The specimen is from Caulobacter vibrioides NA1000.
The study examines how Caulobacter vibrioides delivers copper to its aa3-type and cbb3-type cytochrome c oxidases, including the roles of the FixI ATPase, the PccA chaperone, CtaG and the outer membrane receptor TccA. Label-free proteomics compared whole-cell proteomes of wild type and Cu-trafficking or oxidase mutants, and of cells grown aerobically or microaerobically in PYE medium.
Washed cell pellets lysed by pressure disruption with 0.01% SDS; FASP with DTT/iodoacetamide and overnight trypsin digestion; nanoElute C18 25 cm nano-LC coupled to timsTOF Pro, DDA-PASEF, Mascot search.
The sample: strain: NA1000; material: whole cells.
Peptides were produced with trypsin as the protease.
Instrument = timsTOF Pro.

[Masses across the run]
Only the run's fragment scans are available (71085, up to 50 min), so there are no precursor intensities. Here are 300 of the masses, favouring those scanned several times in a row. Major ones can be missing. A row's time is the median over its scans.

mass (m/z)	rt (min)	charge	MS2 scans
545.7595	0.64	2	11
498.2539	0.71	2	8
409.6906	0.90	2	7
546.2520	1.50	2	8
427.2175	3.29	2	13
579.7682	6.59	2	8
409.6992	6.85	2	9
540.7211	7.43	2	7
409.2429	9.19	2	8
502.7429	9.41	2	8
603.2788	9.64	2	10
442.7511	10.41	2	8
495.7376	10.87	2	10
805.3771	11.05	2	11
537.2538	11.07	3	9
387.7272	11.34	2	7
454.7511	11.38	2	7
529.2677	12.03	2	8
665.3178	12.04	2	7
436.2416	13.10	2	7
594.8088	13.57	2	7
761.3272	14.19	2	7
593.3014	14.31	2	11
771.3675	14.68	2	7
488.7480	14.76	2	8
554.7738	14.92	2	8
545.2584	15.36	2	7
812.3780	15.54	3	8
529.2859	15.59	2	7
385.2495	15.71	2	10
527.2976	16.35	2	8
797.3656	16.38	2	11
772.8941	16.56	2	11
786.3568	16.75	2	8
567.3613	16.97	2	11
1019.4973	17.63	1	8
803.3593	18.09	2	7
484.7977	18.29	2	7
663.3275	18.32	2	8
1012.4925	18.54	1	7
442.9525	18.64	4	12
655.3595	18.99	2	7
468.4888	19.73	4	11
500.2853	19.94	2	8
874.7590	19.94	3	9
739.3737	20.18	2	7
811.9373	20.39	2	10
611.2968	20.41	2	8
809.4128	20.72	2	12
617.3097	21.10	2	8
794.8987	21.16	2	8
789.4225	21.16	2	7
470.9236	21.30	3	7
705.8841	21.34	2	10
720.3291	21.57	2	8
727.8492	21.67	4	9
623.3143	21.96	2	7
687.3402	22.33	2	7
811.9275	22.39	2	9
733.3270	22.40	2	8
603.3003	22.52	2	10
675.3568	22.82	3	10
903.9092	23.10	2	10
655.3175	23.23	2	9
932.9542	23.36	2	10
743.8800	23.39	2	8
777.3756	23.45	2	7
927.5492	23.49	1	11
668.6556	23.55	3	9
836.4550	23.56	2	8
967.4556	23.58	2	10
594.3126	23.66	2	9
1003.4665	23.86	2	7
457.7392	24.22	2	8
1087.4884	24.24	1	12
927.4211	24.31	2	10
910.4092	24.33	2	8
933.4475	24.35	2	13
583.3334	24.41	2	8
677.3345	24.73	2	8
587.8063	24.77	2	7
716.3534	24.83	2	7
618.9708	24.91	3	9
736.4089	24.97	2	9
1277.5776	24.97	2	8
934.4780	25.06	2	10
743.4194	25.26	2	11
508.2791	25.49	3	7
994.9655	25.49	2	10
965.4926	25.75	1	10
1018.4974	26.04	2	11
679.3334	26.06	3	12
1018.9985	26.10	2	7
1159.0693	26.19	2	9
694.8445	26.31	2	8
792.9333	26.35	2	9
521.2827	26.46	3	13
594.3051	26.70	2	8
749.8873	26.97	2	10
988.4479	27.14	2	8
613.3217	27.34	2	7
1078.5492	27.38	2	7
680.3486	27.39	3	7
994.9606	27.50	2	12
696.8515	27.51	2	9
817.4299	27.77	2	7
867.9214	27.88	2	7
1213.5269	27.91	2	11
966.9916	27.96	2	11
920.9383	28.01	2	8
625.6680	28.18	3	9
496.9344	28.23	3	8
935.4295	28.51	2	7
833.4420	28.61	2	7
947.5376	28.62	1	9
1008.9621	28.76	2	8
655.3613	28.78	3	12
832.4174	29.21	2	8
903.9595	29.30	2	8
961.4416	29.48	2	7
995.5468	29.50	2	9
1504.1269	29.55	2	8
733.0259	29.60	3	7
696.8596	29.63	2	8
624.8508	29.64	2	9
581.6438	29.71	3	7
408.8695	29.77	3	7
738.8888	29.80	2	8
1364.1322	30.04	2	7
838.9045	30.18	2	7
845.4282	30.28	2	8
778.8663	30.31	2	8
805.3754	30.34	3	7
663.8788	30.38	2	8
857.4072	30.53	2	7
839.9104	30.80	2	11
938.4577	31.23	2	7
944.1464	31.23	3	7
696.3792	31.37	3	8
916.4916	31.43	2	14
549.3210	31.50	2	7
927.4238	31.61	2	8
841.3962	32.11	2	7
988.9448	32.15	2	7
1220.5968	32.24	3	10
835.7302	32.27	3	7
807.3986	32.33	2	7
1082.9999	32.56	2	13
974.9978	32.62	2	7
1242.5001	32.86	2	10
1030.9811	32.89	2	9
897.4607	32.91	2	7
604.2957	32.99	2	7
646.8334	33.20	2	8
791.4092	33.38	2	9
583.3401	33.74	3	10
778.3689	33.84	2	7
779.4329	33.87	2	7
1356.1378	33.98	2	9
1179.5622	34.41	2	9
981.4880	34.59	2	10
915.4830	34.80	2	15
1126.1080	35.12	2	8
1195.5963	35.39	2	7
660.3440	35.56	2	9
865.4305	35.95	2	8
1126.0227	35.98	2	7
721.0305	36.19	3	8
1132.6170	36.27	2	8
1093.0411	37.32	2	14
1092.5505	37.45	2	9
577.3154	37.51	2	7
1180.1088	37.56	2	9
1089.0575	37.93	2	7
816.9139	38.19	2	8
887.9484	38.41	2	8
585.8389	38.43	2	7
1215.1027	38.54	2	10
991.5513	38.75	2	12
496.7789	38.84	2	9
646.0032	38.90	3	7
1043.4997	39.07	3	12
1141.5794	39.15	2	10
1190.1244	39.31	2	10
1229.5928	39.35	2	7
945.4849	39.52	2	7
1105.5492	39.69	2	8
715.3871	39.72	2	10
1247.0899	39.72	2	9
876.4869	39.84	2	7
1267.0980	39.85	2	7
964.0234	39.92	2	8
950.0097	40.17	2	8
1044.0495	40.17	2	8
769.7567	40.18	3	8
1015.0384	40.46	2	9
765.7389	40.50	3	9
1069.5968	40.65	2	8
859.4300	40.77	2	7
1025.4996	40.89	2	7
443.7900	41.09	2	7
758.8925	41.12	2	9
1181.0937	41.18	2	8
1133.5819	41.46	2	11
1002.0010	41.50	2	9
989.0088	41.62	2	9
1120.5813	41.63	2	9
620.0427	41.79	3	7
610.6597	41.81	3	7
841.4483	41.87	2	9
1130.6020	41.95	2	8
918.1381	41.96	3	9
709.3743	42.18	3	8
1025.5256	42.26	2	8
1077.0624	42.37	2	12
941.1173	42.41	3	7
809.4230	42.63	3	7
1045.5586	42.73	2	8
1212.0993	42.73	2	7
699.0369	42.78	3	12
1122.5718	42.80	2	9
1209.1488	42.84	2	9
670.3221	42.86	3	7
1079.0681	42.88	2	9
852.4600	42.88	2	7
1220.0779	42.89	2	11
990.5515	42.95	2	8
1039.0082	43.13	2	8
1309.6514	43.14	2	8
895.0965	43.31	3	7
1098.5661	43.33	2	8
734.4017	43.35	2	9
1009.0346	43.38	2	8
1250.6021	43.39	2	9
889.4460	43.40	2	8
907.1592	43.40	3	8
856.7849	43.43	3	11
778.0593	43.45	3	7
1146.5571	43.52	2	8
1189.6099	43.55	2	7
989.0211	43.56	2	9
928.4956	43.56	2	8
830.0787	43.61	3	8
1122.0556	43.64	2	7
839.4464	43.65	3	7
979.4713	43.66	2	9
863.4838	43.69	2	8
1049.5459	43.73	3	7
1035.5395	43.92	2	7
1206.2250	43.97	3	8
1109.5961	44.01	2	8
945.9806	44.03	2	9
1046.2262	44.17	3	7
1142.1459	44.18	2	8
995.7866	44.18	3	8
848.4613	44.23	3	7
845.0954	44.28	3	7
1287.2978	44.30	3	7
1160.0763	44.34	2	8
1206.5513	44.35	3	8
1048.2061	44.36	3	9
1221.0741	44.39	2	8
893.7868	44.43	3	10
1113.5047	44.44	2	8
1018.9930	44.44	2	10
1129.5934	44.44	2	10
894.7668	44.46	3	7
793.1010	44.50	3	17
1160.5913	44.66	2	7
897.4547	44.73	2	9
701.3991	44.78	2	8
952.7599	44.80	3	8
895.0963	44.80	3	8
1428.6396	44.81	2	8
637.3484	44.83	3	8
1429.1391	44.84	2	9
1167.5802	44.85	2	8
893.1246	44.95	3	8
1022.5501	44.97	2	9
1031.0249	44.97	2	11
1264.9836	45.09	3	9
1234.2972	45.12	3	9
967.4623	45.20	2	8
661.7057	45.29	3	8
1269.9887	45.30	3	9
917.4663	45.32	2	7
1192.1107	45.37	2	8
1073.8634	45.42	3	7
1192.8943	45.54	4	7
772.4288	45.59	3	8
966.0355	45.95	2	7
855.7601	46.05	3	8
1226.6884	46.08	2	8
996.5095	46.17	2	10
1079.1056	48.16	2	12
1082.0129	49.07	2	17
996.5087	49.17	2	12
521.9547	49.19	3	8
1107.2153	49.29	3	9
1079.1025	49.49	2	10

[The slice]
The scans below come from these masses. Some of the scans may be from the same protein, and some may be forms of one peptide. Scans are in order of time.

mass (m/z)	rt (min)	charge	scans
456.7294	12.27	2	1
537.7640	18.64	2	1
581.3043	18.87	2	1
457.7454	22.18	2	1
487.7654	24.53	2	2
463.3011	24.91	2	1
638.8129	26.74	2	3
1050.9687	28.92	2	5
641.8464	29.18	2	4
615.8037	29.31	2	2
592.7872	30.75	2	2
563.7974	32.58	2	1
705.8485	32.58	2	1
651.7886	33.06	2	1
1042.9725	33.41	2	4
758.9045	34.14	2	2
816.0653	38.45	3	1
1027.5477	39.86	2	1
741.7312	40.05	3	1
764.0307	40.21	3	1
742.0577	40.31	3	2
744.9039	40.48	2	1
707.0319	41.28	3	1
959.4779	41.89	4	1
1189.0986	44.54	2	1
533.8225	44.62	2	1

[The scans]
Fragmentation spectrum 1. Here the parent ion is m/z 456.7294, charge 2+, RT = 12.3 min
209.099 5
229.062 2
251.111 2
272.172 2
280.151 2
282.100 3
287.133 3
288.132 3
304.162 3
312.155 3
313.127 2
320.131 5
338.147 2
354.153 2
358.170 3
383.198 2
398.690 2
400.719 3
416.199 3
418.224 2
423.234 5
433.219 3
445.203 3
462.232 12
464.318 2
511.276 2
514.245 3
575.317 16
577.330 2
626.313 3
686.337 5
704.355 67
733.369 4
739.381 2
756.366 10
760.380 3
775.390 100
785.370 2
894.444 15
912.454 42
Ions assigned: y2 304.162, y4 462.232, y5 575.317, y6 704.355, y7 775.390, b3 338.147, y2-17 287.133, y3-17 358.170, y4-17 445.203, b3-18 320.131, b4-18 433.219, precursor 912.454
Sequence: HAEISAER
Estimated confidence: 99%

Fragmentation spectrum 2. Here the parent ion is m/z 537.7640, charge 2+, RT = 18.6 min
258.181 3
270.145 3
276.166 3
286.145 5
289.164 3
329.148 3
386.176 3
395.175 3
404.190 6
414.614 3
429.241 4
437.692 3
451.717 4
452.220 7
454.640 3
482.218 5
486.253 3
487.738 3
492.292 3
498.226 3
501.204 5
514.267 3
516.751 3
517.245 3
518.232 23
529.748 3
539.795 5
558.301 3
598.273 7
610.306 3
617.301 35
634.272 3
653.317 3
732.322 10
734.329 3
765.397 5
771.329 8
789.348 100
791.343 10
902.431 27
Ions assigned: y3 289.164, y4 404.190, y5 518.232, y6 617.301, y7 732.322, y8 789.348, y8^2+ 395.175, y9 902.431, y9^2+ 451.717, y4-18 386.176, y5-17 501.204, y8-18 771.329, b7-18 653.317, a3 258.181, internal-DVN 329.148
Sequence: TAIGDVNDGGR
Estimated confidence: 99%

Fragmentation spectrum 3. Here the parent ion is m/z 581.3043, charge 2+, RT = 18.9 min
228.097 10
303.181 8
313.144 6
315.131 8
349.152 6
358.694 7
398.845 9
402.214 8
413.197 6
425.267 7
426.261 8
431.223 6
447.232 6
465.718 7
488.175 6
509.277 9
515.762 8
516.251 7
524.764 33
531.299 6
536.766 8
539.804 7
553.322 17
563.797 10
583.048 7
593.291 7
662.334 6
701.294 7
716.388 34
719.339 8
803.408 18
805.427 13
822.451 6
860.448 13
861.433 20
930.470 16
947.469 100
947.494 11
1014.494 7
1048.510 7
Ions assigned: y3 425.267, y4 553.322, y5 716.388, y5^2+ 358.694, y6 803.408, y6^2+ 402.214, y7 860.448, y8 947.469, y9 1048.510, y9^2+ 524.764, y8-17^2+ 465.718, y9-18^2+ 515.762, y9-17^2+ 516.251, b7-18 719.339
Sequence: LTSGSYQLHR
Estimated confidence: 99%

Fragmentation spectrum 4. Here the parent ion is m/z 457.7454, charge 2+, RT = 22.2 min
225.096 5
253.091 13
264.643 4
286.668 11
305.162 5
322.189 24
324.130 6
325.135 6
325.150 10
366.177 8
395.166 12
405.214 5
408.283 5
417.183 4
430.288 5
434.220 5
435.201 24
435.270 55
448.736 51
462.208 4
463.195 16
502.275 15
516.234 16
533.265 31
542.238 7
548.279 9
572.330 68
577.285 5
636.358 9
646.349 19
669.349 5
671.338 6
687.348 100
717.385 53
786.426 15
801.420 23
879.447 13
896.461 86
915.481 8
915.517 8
Ions assigned: y2 322.189, y3 435.270, y4 572.330, y4^2+ 286.668, y5 687.348, y6 786.426, y2-17 305.162, y5-18 669.349, b3-18 325.150, b4-18 462.208, b4-17 463.195, precursor-18^2+ 448.736, internal-DH-28 225.096, internal-DH 253.091, internal-DHL 366.177
Sequence: QVDHLFR
Estimated confidence: 99%

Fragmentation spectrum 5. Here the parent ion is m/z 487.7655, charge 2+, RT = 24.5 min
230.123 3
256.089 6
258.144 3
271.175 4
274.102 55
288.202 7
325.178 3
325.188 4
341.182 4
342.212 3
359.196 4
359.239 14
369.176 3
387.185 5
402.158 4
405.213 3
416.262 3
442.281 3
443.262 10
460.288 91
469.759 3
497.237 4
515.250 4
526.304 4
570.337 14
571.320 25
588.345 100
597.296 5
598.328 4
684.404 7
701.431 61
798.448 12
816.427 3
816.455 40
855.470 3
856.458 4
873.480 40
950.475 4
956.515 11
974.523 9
Ions assigned: y2 288.202, y3 359.239, y4 460.288, y5 588.345, y6 701.431, y7 816.455, y8 873.480, b3 274.102, b4 387.185, b5 515.250, y2-17 271.175, y3-17 342.212, y4-18 442.281, y4-17 443.262, y5-18 570.337, y5-17 571.320, y6-17 684.404, y7-18 798.448, y8-18 855.470, y8-17 856.458, b3-18 256.089, b4-18 369.176, b5-18 497.237, precursor 974.523
Sequence: TGDLQTALR
Estimated confidence: 99%

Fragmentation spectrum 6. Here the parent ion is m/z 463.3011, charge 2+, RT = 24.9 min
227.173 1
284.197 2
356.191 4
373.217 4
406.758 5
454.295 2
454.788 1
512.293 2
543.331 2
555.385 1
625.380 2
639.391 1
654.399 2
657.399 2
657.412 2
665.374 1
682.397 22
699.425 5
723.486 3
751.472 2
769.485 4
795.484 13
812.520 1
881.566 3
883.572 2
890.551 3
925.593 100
Ions assigned: y3 373.217, y6 699.425, y7 812.520, y7^2+ 406.758, b2 227.173, b3 284.197, b7 751.472, y3-17 356.191, y4-17 512.293, y5-17 625.380, y6-17 682.397, y7-17 795.484, a7 723.486, precursor-18^2+ 454.295, precursor-17^2+ 454.788, precursor 925.593
Sequence: ILGLRPTR
Estimated confidence: 99%

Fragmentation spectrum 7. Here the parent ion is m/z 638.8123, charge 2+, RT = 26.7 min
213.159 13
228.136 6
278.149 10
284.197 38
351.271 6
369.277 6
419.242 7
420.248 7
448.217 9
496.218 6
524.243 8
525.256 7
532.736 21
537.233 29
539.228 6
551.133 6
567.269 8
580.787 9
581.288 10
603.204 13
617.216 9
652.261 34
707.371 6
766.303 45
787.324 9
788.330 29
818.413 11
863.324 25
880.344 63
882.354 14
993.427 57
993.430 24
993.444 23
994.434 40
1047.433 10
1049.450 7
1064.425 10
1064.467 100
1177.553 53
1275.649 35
Ions assigned: y2 278.149, y5 537.233, y6 652.261, y7 766.303, y8 880.344, y9 993.430, y10 1064.467, y10^2+ 532.736, y11 1177.553, b2 213.159, b3 284.197, y8-17 863.324, y10-17 1047.433, internal-LN 228.136
Sequence: VLALNNDGSDMK
Estimated confidence: 99%

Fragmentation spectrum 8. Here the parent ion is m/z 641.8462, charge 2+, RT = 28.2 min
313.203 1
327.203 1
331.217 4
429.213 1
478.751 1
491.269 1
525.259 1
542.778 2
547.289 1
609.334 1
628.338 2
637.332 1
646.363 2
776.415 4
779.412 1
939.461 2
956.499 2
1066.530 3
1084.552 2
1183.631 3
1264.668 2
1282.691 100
Ions assigned: y2 331.217, y4 547.289, y5 646.363, y7 956.499, y7^2+ 478.751, y9 1084.552, y9^2+ 542.778, y10 1183.631, b4 327.203, b6 637.332, y3-17 429.213, y6-17 776.415, y7-17 939.461, y9-18 1066.530, precursor 1282.691
Sequence: VVGAYFVTDRR
Estimated confidence: 99%

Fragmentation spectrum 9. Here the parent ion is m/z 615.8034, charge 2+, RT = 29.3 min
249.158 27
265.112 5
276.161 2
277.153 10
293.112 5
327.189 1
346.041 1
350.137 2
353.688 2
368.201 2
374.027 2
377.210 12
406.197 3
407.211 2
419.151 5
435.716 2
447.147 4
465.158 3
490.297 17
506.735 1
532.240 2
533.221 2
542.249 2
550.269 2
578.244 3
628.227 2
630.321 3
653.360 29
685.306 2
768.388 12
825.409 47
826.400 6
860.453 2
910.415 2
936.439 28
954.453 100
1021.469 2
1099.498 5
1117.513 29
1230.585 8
Ions assigned: y3 377.210, y4 490.297, y5 653.360, y6 768.388, y7 825.409, y8 954.453, y9 1117.513, b2 277.153, b3 406.197, b5 578.244, y8-18 936.439, y9-18 1099.498, a2 249.158, internal-YE 293.112, internal-YEG 350.137, internal-YEGD 465.158
Sequence: LYEGDYLTTR
Estimated confidence: 99%

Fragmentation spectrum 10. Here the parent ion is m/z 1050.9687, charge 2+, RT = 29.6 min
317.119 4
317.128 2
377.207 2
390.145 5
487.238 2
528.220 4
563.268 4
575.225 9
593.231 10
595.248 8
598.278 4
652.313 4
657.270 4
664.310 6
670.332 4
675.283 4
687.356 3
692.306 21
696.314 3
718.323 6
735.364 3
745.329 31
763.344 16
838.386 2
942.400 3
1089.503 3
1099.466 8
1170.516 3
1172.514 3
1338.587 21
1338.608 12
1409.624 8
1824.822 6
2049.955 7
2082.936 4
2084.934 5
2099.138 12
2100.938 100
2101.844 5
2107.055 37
Ions assigned: y5 595.248, y11 1099.466, y12 1170.516, y14 1338.587, y15 1409.624, y19 1824.822, b5 593.231, b6 692.306, b7 763.344, b11 1089.503, y15-18^2+ 696.314, y18-18^2+ 838.386, b3-18 390.145, b5-18 575.225, b6-17 675.283, b7-18 745.329, a6 664.310, precursor 2100.938, internal-MGQ 317.128
Sequence: EFMGQVAPAASASSTASDM(ox)AR
Estimated confidence: 90%

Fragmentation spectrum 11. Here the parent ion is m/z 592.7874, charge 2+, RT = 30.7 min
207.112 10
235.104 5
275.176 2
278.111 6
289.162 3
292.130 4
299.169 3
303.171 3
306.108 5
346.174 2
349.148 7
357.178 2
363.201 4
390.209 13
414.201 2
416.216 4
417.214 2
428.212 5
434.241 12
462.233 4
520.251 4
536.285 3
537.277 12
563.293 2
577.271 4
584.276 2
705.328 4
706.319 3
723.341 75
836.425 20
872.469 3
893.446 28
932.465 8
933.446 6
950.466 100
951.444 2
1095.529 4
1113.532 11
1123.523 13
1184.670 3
Ions assigned: y2 289.162, y3 390.209, y4 537.277, y6 723.341, y7 836.425, y8 893.446, y9 950.466, y10 1113.532, b2 235.104, b3 292.130, b4 349.148, b5 462.233, y4-17 520.251, y5-17 577.271, y6-18 705.328, y6-17 706.319, y9-18 932.465, y9-17 933.446, y10-18 1095.529, a2 207.112, a5 434.241, precursor-17^2+ 584.276, internal-YGG 278.111, internal-GGLE 357.178
Sequence: AYGGLEGFTNR
Estimated confidence: 99%

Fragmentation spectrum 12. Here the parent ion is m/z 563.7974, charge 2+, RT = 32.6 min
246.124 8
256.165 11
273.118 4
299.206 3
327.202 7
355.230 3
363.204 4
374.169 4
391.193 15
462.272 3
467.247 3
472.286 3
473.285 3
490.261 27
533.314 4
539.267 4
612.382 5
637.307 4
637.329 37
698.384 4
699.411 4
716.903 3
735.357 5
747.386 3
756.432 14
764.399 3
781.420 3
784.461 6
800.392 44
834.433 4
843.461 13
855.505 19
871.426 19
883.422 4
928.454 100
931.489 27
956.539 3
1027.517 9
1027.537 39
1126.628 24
Compared with scan 8, the neutral mass is about 156.10 Da lighter. Recurring here: that scan's b4 and b6. Moved by the same mass: that scan's y4 to 391.193 (y3 here), y7 to 800.392 (y6 here), y9 to 928.454 (y8 here), y10 to 1027.517 (y9 here).
Ions assigned: y3 391.193, y6 800.392, y7 871.426, y8 928.454, y9 1027.517, b3 256.165, b4 327.202, b5 490.261, b6 637.329, y2-17 273.118, y3-17 374.169, a4 299.206, a5 462.272
Sequence: VVGAYFVTDR
Estimated confidence: 99%

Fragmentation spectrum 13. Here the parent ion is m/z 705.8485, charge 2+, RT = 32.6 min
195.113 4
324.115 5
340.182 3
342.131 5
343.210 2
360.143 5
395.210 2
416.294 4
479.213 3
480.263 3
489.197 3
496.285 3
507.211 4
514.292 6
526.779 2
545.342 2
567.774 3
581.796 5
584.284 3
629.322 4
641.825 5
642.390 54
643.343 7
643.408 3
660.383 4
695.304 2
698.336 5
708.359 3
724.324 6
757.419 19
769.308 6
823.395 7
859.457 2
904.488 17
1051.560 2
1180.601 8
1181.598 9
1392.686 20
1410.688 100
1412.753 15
Ions assigned: y3 416.294, y4 545.342, y5 642.390, y6 757.419, y7 904.488, y8 1051.560, y9 1180.601, b3 360.143, b4 507.211, b6 769.308, y9-18^2+ 581.796, b3-18 342.131, b4-18 489.197, a4 479.213, precursor 1410.688, internal-PELR 496.285, y9 13C 1181.598
Sequence: ETEFFDPELRK
Estimated confidence: 99%

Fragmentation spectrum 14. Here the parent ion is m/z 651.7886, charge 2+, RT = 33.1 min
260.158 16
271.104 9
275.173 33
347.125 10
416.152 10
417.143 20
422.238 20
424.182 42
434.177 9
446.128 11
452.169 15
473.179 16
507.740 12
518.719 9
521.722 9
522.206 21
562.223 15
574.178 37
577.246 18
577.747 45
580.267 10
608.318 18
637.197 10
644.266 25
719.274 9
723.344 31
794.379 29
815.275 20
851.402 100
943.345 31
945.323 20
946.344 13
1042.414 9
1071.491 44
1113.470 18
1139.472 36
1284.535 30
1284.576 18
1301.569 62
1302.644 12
Ions assigned: y2 275.173, y3 422.238, y4 608.318, y5 723.344, y6 794.379, y7 851.402, y8^2+ 507.740, y9 1071.491, b4-18 271.104, b7-18 562.223
Sequence: GSSGYGADWFQK
Estimated confidence: 99%

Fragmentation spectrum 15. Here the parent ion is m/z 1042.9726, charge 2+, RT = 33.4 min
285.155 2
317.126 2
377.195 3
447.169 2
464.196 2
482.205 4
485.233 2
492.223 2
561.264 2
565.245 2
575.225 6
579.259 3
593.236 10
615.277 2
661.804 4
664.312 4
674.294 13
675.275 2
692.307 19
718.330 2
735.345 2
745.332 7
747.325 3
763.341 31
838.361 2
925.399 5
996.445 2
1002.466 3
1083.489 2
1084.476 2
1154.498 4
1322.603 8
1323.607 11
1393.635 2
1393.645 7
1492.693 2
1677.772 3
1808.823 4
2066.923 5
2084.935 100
Relative to scan 10, the neutral mass is about 15.99 Da lighter. Shared peaks include scan 10's b5, b6 and b7. Moved by the same mass: that scan's y5 to 579.259, y11 to 1083.489, y12 to 1154.498, y14 to 1322.603, y15 to 1393.635.
Ions assigned: y3 377.195, y4 492.223, y5 579.259, y8 838.361, y9 925.399, y10 996.445, y11 1083.489, y12 1154.498, y14 1322.603, y14^2+ 661.804, y15 1393.635, y16 1492.693, y18 1677.772, y19 1808.823, b5 593.236, b6 692.307, b7 763.341, b10 1002.466, b4-18 447.169, b5-18 575.225, b6-18 674.294, b6-17 675.275, b7-18 745.332, a5 565.245, a6 664.312, a7 735.345, precursor 2084.935, internal-GQV 285.155, internal-MGQ 317.126, internal-FMGQ 464.196, internal-PAASAS 485.233, y14 13C 1323.607
Sequence: EFMGQVAPAASASSTASDMAR
Estimated confidence: 99%

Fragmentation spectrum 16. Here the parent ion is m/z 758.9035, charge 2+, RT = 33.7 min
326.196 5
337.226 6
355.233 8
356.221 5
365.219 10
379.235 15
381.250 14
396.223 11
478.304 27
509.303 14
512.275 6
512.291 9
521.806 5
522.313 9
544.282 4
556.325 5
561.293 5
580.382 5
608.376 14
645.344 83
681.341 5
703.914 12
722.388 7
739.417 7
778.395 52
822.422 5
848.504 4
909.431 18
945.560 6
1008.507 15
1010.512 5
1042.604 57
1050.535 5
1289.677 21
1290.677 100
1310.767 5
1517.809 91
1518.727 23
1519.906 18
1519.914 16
Ions assigned: y6 544.282, y7 681.341, y8 778.395, y9 909.431, y10 1008.507, y11^2+ 561.293, y13 1289.677, y13^2+ 645.344, b4 396.223, b5 509.303, b6 608.376, b7 739.417, b7-17 722.388, a6 580.382, internal-PAIV 381.250, internal-PAIVM 512.291
Sequence: NLPAIVMPHGGPSAR
Estimated confidence: 99%

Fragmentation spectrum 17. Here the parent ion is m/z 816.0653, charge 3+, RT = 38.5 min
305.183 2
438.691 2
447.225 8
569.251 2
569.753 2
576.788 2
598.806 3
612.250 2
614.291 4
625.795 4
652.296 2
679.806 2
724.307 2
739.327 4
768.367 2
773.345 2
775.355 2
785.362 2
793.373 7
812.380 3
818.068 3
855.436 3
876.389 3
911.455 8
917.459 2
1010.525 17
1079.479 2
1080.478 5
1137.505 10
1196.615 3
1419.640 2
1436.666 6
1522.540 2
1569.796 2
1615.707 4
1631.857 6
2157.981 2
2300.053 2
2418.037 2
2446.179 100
Ions assigned: y3 305.183, y6 652.296, y7 739.327, y8 876.389, y8^2+ 438.691, y10 1080.478, y11 1137.505, y11^2+ 569.251, y12^2+ 625.795, y13 1436.666, y14^2+ 768.367, b6 614.291, b8 812.380, b9 911.455, b10 1010.525, b11 1196.615, b11^2+ 598.806, b22 2300.053, y13-17 1419.640, b9-18^2+ 447.225, precursor 2446.179, y11^2+ 13C 569.753
Sequence: RVDGEGPTVVWLGGFHSDMTGTK
Estimated confidence: 99%

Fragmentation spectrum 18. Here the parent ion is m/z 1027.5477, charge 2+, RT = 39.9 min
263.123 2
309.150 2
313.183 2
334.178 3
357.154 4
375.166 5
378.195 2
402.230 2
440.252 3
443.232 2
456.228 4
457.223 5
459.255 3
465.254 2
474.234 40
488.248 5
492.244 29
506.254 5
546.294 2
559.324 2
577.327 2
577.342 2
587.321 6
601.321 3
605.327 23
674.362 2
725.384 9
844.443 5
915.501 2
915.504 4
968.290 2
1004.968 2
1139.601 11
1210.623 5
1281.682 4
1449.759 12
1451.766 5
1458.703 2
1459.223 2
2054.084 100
Ions assigned: y5 601.321, y11 1139.601, y12 1210.623, y13 1281.682, y15 1449.759, y15^2+ 725.384, b3 334.178, b5 492.244, b6 605.327, b9 844.443, b10 915.501, b5-18 474.234, b6-18 587.321, precursor 2054.084
Sequence: SFVSAIPAAAPEVAAAHFAAR
Estimated confidence: 90%

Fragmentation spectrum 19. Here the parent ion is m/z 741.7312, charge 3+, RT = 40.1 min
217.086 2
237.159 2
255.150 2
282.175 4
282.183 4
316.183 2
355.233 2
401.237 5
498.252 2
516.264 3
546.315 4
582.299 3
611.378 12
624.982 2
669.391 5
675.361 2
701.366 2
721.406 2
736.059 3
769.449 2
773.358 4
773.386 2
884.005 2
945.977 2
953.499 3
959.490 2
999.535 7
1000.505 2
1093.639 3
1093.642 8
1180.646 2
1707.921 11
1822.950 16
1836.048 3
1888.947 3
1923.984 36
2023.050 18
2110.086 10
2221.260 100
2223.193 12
Ions assigned: y17 1707.921, y18 1822.950, y19 1923.984, y20 2023.050, y21 2110.086, b4 401.237, b5 516.264, y19-18^2+ 953.499, b3-18 282.183, b5-18 498.252, precursor-17^3+ 736.059, internal-TTL 316.183
Sequence: LSVTDGGVTTLFNGTGRPGVFK
Estimated confidence: 60%

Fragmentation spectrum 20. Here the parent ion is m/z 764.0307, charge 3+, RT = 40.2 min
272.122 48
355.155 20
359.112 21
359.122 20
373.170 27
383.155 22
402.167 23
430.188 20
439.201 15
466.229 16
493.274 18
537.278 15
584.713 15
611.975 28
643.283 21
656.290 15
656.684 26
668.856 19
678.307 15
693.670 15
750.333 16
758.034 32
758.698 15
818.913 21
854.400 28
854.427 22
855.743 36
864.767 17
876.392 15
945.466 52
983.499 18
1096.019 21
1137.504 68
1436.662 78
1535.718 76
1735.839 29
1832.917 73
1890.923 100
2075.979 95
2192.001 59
Against scan 17, the neutral mass is about 156.10 Da lighter. Shared peaks include that scan's y8, y11 and y13. Shifted by that mass: scan 17's b8 to 656.290 (b7 here), b10 to 854.427 (b9 here).
Ions assigned: y5 537.278, y8 876.392, y11 1137.504, y13 1436.662, y14 1535.718, y16 1735.839, y17 1832.917, y18^2+ 945.466, y20 2075.979, y21^2+ 1096.019, b3 272.122, b7 656.290, b9 854.427, y8-17^2+ 430.188, b4-18 383.155, precursor-18^3+ 758.034, internal-DGEG 359.122
Sequence: VDGEGPTVVWLGGFHSDMTGTK
Estimated confidence: 99%

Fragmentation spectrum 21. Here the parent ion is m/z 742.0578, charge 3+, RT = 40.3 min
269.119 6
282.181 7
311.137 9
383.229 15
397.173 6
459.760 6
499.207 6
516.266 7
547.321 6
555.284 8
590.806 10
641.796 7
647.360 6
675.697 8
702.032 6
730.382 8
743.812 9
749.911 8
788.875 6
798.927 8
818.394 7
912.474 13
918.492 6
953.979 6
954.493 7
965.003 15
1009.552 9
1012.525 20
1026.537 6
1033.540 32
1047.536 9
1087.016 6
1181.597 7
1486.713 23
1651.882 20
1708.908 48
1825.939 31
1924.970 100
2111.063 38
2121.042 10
Ions assigned: y5 547.321, y9^2+ 459.760, y10 1033.540, y11^2+ 590.806, y12^2+ 647.360, y16 1651.882, y17 1708.908, y18^2+ 912.474, y19 1924.970, y20^2+ 1012.525, y21 2111.063, b5 516.266, y19-18^2+ 953.979, y19-17^2+ 954.493, y21-17^2+ 1047.536, b3-18 282.181, b4-18 383.229, b6-18 555.284, b11-18 1026.537
Sequence: LSVTDGGVTTLFN(deam)GTGRPGVFK
Estimated confidence: 98%

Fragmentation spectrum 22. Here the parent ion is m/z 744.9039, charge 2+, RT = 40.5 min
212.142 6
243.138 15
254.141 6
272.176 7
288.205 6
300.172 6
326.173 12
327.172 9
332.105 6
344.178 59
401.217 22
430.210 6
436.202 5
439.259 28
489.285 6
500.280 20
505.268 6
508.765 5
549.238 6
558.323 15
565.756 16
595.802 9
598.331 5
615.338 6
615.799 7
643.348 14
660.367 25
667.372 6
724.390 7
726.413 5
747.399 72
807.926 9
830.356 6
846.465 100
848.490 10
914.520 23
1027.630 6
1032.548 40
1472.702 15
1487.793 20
Ions assigned: y2 288.205, y6 660.367, y7 747.399, y8 846.465, y9 1032.548, b2 243.138, b3 344.178, b5 643.348, y11-17^2+ 615.338, b3-18 326.173, b4-18 439.259, b6-18 724.390, internal-LW-28 272.176, internal-LW 300.172, internal-TLW 401.217
Sequence: IETLWVSTAEAIR
Estimated confidence: 99%

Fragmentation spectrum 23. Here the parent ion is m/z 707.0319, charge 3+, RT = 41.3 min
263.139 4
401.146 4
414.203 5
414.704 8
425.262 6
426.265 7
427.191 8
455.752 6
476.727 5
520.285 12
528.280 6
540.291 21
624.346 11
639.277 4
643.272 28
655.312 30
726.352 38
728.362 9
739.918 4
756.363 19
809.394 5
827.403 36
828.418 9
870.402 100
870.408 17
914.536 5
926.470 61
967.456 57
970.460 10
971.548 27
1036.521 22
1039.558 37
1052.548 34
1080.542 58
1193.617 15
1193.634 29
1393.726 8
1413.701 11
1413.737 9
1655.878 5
Ions assigned: none
Sequence: no reliable match

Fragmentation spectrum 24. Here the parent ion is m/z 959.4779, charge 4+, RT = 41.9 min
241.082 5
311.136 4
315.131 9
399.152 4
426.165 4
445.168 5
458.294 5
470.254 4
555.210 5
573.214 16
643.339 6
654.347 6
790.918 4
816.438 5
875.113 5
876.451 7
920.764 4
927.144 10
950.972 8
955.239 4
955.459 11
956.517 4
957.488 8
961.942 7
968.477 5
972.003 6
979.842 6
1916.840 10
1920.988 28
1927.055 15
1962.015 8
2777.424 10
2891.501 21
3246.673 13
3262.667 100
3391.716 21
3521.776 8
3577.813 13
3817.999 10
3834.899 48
Ions assigned: y19^2+ 950.972, y28 2777.424, y32 3262.667, y33 3391.716, b5 573.214, b14^2+ 790.918, b2-18 241.082, b4-18 426.165, b5-18 555.210, precursor 3834.899, internal-EGQ 315.131
Sequence: EEGQEPQFLGVIRPGEPAGEMALVGGTAHSANMVSLR
Estimated confidence: 60%

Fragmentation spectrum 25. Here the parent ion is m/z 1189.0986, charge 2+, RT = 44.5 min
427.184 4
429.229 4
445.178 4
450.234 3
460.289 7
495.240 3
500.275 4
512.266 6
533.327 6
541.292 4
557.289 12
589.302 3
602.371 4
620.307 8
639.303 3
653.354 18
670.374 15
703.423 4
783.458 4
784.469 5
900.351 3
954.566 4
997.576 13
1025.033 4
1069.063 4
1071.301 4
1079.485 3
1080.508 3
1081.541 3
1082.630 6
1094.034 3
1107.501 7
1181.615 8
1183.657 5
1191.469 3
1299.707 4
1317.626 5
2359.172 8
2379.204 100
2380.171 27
Ions assigned: y4 460.289, y6 602.371, y7 703.423, y10 1107.501, y20^2+ 1081.541, b5 557.289, b6 670.374, b7 783.458, b10 1082.630, b11 1183.657, y12-18^2+ 639.303, b4-17 427.184, b6-17 653.354
Sequence: QSDLLILGLETSC(cam)DETAASVVR
Estimated confidence: 90%

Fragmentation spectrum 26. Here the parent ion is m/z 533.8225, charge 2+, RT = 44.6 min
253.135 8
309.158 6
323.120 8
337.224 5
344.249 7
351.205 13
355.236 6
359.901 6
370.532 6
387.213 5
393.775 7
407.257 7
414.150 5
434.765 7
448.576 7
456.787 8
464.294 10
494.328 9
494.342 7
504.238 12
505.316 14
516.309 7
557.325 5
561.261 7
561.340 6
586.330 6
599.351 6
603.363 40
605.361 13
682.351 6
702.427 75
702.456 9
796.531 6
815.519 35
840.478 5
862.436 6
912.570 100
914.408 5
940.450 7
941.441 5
Ions assigned: y5 603.363, y6 702.427, y7 815.519, y8 912.570, y8^2+ 456.787, y9^2+ 505.316, b5 464.294, y5-17 586.330
Sequence: GPPIVALLMR
Estimated confidence: 99%

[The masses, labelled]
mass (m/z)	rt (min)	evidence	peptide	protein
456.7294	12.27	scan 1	HAEISAER	Rhodanese-related sulfurtransferase (A0A0H3CBP3)
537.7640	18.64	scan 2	TAIGDVNDGGR	Acylamino-acid-releasing enzyme (A0A0H3CC42)
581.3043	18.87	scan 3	LTSGSYQLHR	Hybrid CAP effector domain/patatin phospholipase protein (A0A0H3C8L6)
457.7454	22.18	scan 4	QVDHLFR	Hybrid CAP effector domain/patatin phospholipase protein (A0A0H3C8L6)
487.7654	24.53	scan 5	TGDLQTALR	Hybrid CAP effector domain/patatin phospholipase protein (A0A0H3C8L6)
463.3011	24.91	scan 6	ILGLRPTR	Acylamino-acid-releasing enzyme (A0A0H3CC42)
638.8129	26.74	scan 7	VLALNNDGSDMK	Acylamino-acid-releasing enzyme (A0A0H3CC42)
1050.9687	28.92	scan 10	EFMGQVAPAASASSTASDM(ox)AR	Penicillin-binding protein (A0A0H3CA22)
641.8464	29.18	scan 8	VVGAYFVTDRR	Acylamino-acid-releasing enzyme (A0A0H3CC42)
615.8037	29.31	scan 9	LYEGDYLTTR	Penicillin-binding protein (A0A0H3CA22)
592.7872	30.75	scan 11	AYGGLEGFTNR	Penicillin-binding protein (A0A0H3CA22)
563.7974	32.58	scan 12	VVGAYFVTDR	Acylamino-acid-releasing enzyme (A0A0H3CC42)
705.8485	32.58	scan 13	ETEFFDPELRK	Acylamino-acid-releasing enzyme (A0A0H3CC42)
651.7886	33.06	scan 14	GSSGYGADWFQK	Acylamino-acid-releasing enzyme (A0A0H3CC42)
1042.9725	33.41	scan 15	EFMGQVAPAASASSTASDMAR	Penicillin-binding protein (A0A0H3CA22)
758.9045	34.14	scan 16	NLPAIVMPHGGPSAR	Acylamino-acid-releasing enzyme (A0A0H3CC42)
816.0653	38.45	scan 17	RVDGEGPTVVWLGGFHSDMTGTK	Palmitoyl-protein thioesterase ABHD10, mitochondrial (A0A0H3C5J8)
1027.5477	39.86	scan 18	SFVSAIPAAAPEVAAAHFAAR	Rhodanese-related sulfurtransferase (A0A0H3CBP3)
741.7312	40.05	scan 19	LSVTDGGVTTLFNGTGRPGVFK (uncertain)	Penicillin-binding protein (A0A0H3CA22), if the peptide is right
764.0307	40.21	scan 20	VDGEGPTVVWLGGFHSDMTGTK	Palmitoyl-protein thioesterase ABHD10, mitochondrial (A0A0H3C5J8)
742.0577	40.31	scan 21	LSVTDGGVTTLFN(deam)GTGRPGVFK	Penicillin-binding protein (A0A0H3CA22)
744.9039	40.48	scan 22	IETLWVSTAEAIR	Phosphohydrolase, MutT/nudix family protein (A0A0H3CE93)
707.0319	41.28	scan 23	no label	-
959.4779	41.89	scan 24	EEGQEPQFLGVIRPGEPAGEMALVGGTAHSANMVSLR (uncertain)	Hybrid CAP effector domain/patatin phospholipase protein (A0A0H3C8L6), if the peptide is right
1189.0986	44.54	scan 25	QSDLLILGLETSC(cam)DETAASVVR	tsaD
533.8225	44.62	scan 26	GPPIVALLMR	Hybrid CAP effector domain/patatin phospholipase protein (A0A0H3C8L6)

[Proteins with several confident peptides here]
- Scans 1 and 18: 2 peptides of Rhodanese-related sulfurtransferase (CCNA_03477, A0A0H3CBP3). These scans cover residues 2-22 and 68-75 of its 137 residues.
- Scans 2, 6, 7, 8, 12, 13, 14 and 16: 8 peptides of Acylamino-acid-releasing enzyme (CCNA_03355, A0A0H3CC42). These scans cover residues 118-129, 219-226, 322-343, 437-451, 477-488 and 496-506 of its 661 residues.
- Scans 3, 4, 5 and 26: 4 peptides of Hybrid CAP effector domain/patatin phospholipase protein (CCNA_02253, A0A0H3C8L6). These scans cover residues 216-222, 409-427 and 502-511 of its 591 residues. Scan 24 may belong here too.
- Scans 9, 10, 11, 15 and 21: 4 peptides of Penicillin-binding protein (CCNA_02190, A0A0H3CA22). These scans cover residues 331-351, 473-482, 484-494 and 509-530 of its 712 residues. Scan 19 may belong here too.
- Scans 17 and 20: 2 peptides of Palmitoyl-protein thioesterase ABHD10, mitochondrial (CCNA_01105, A0A0H3C5J8). These scans cover residues 20-42 of its 290 residues.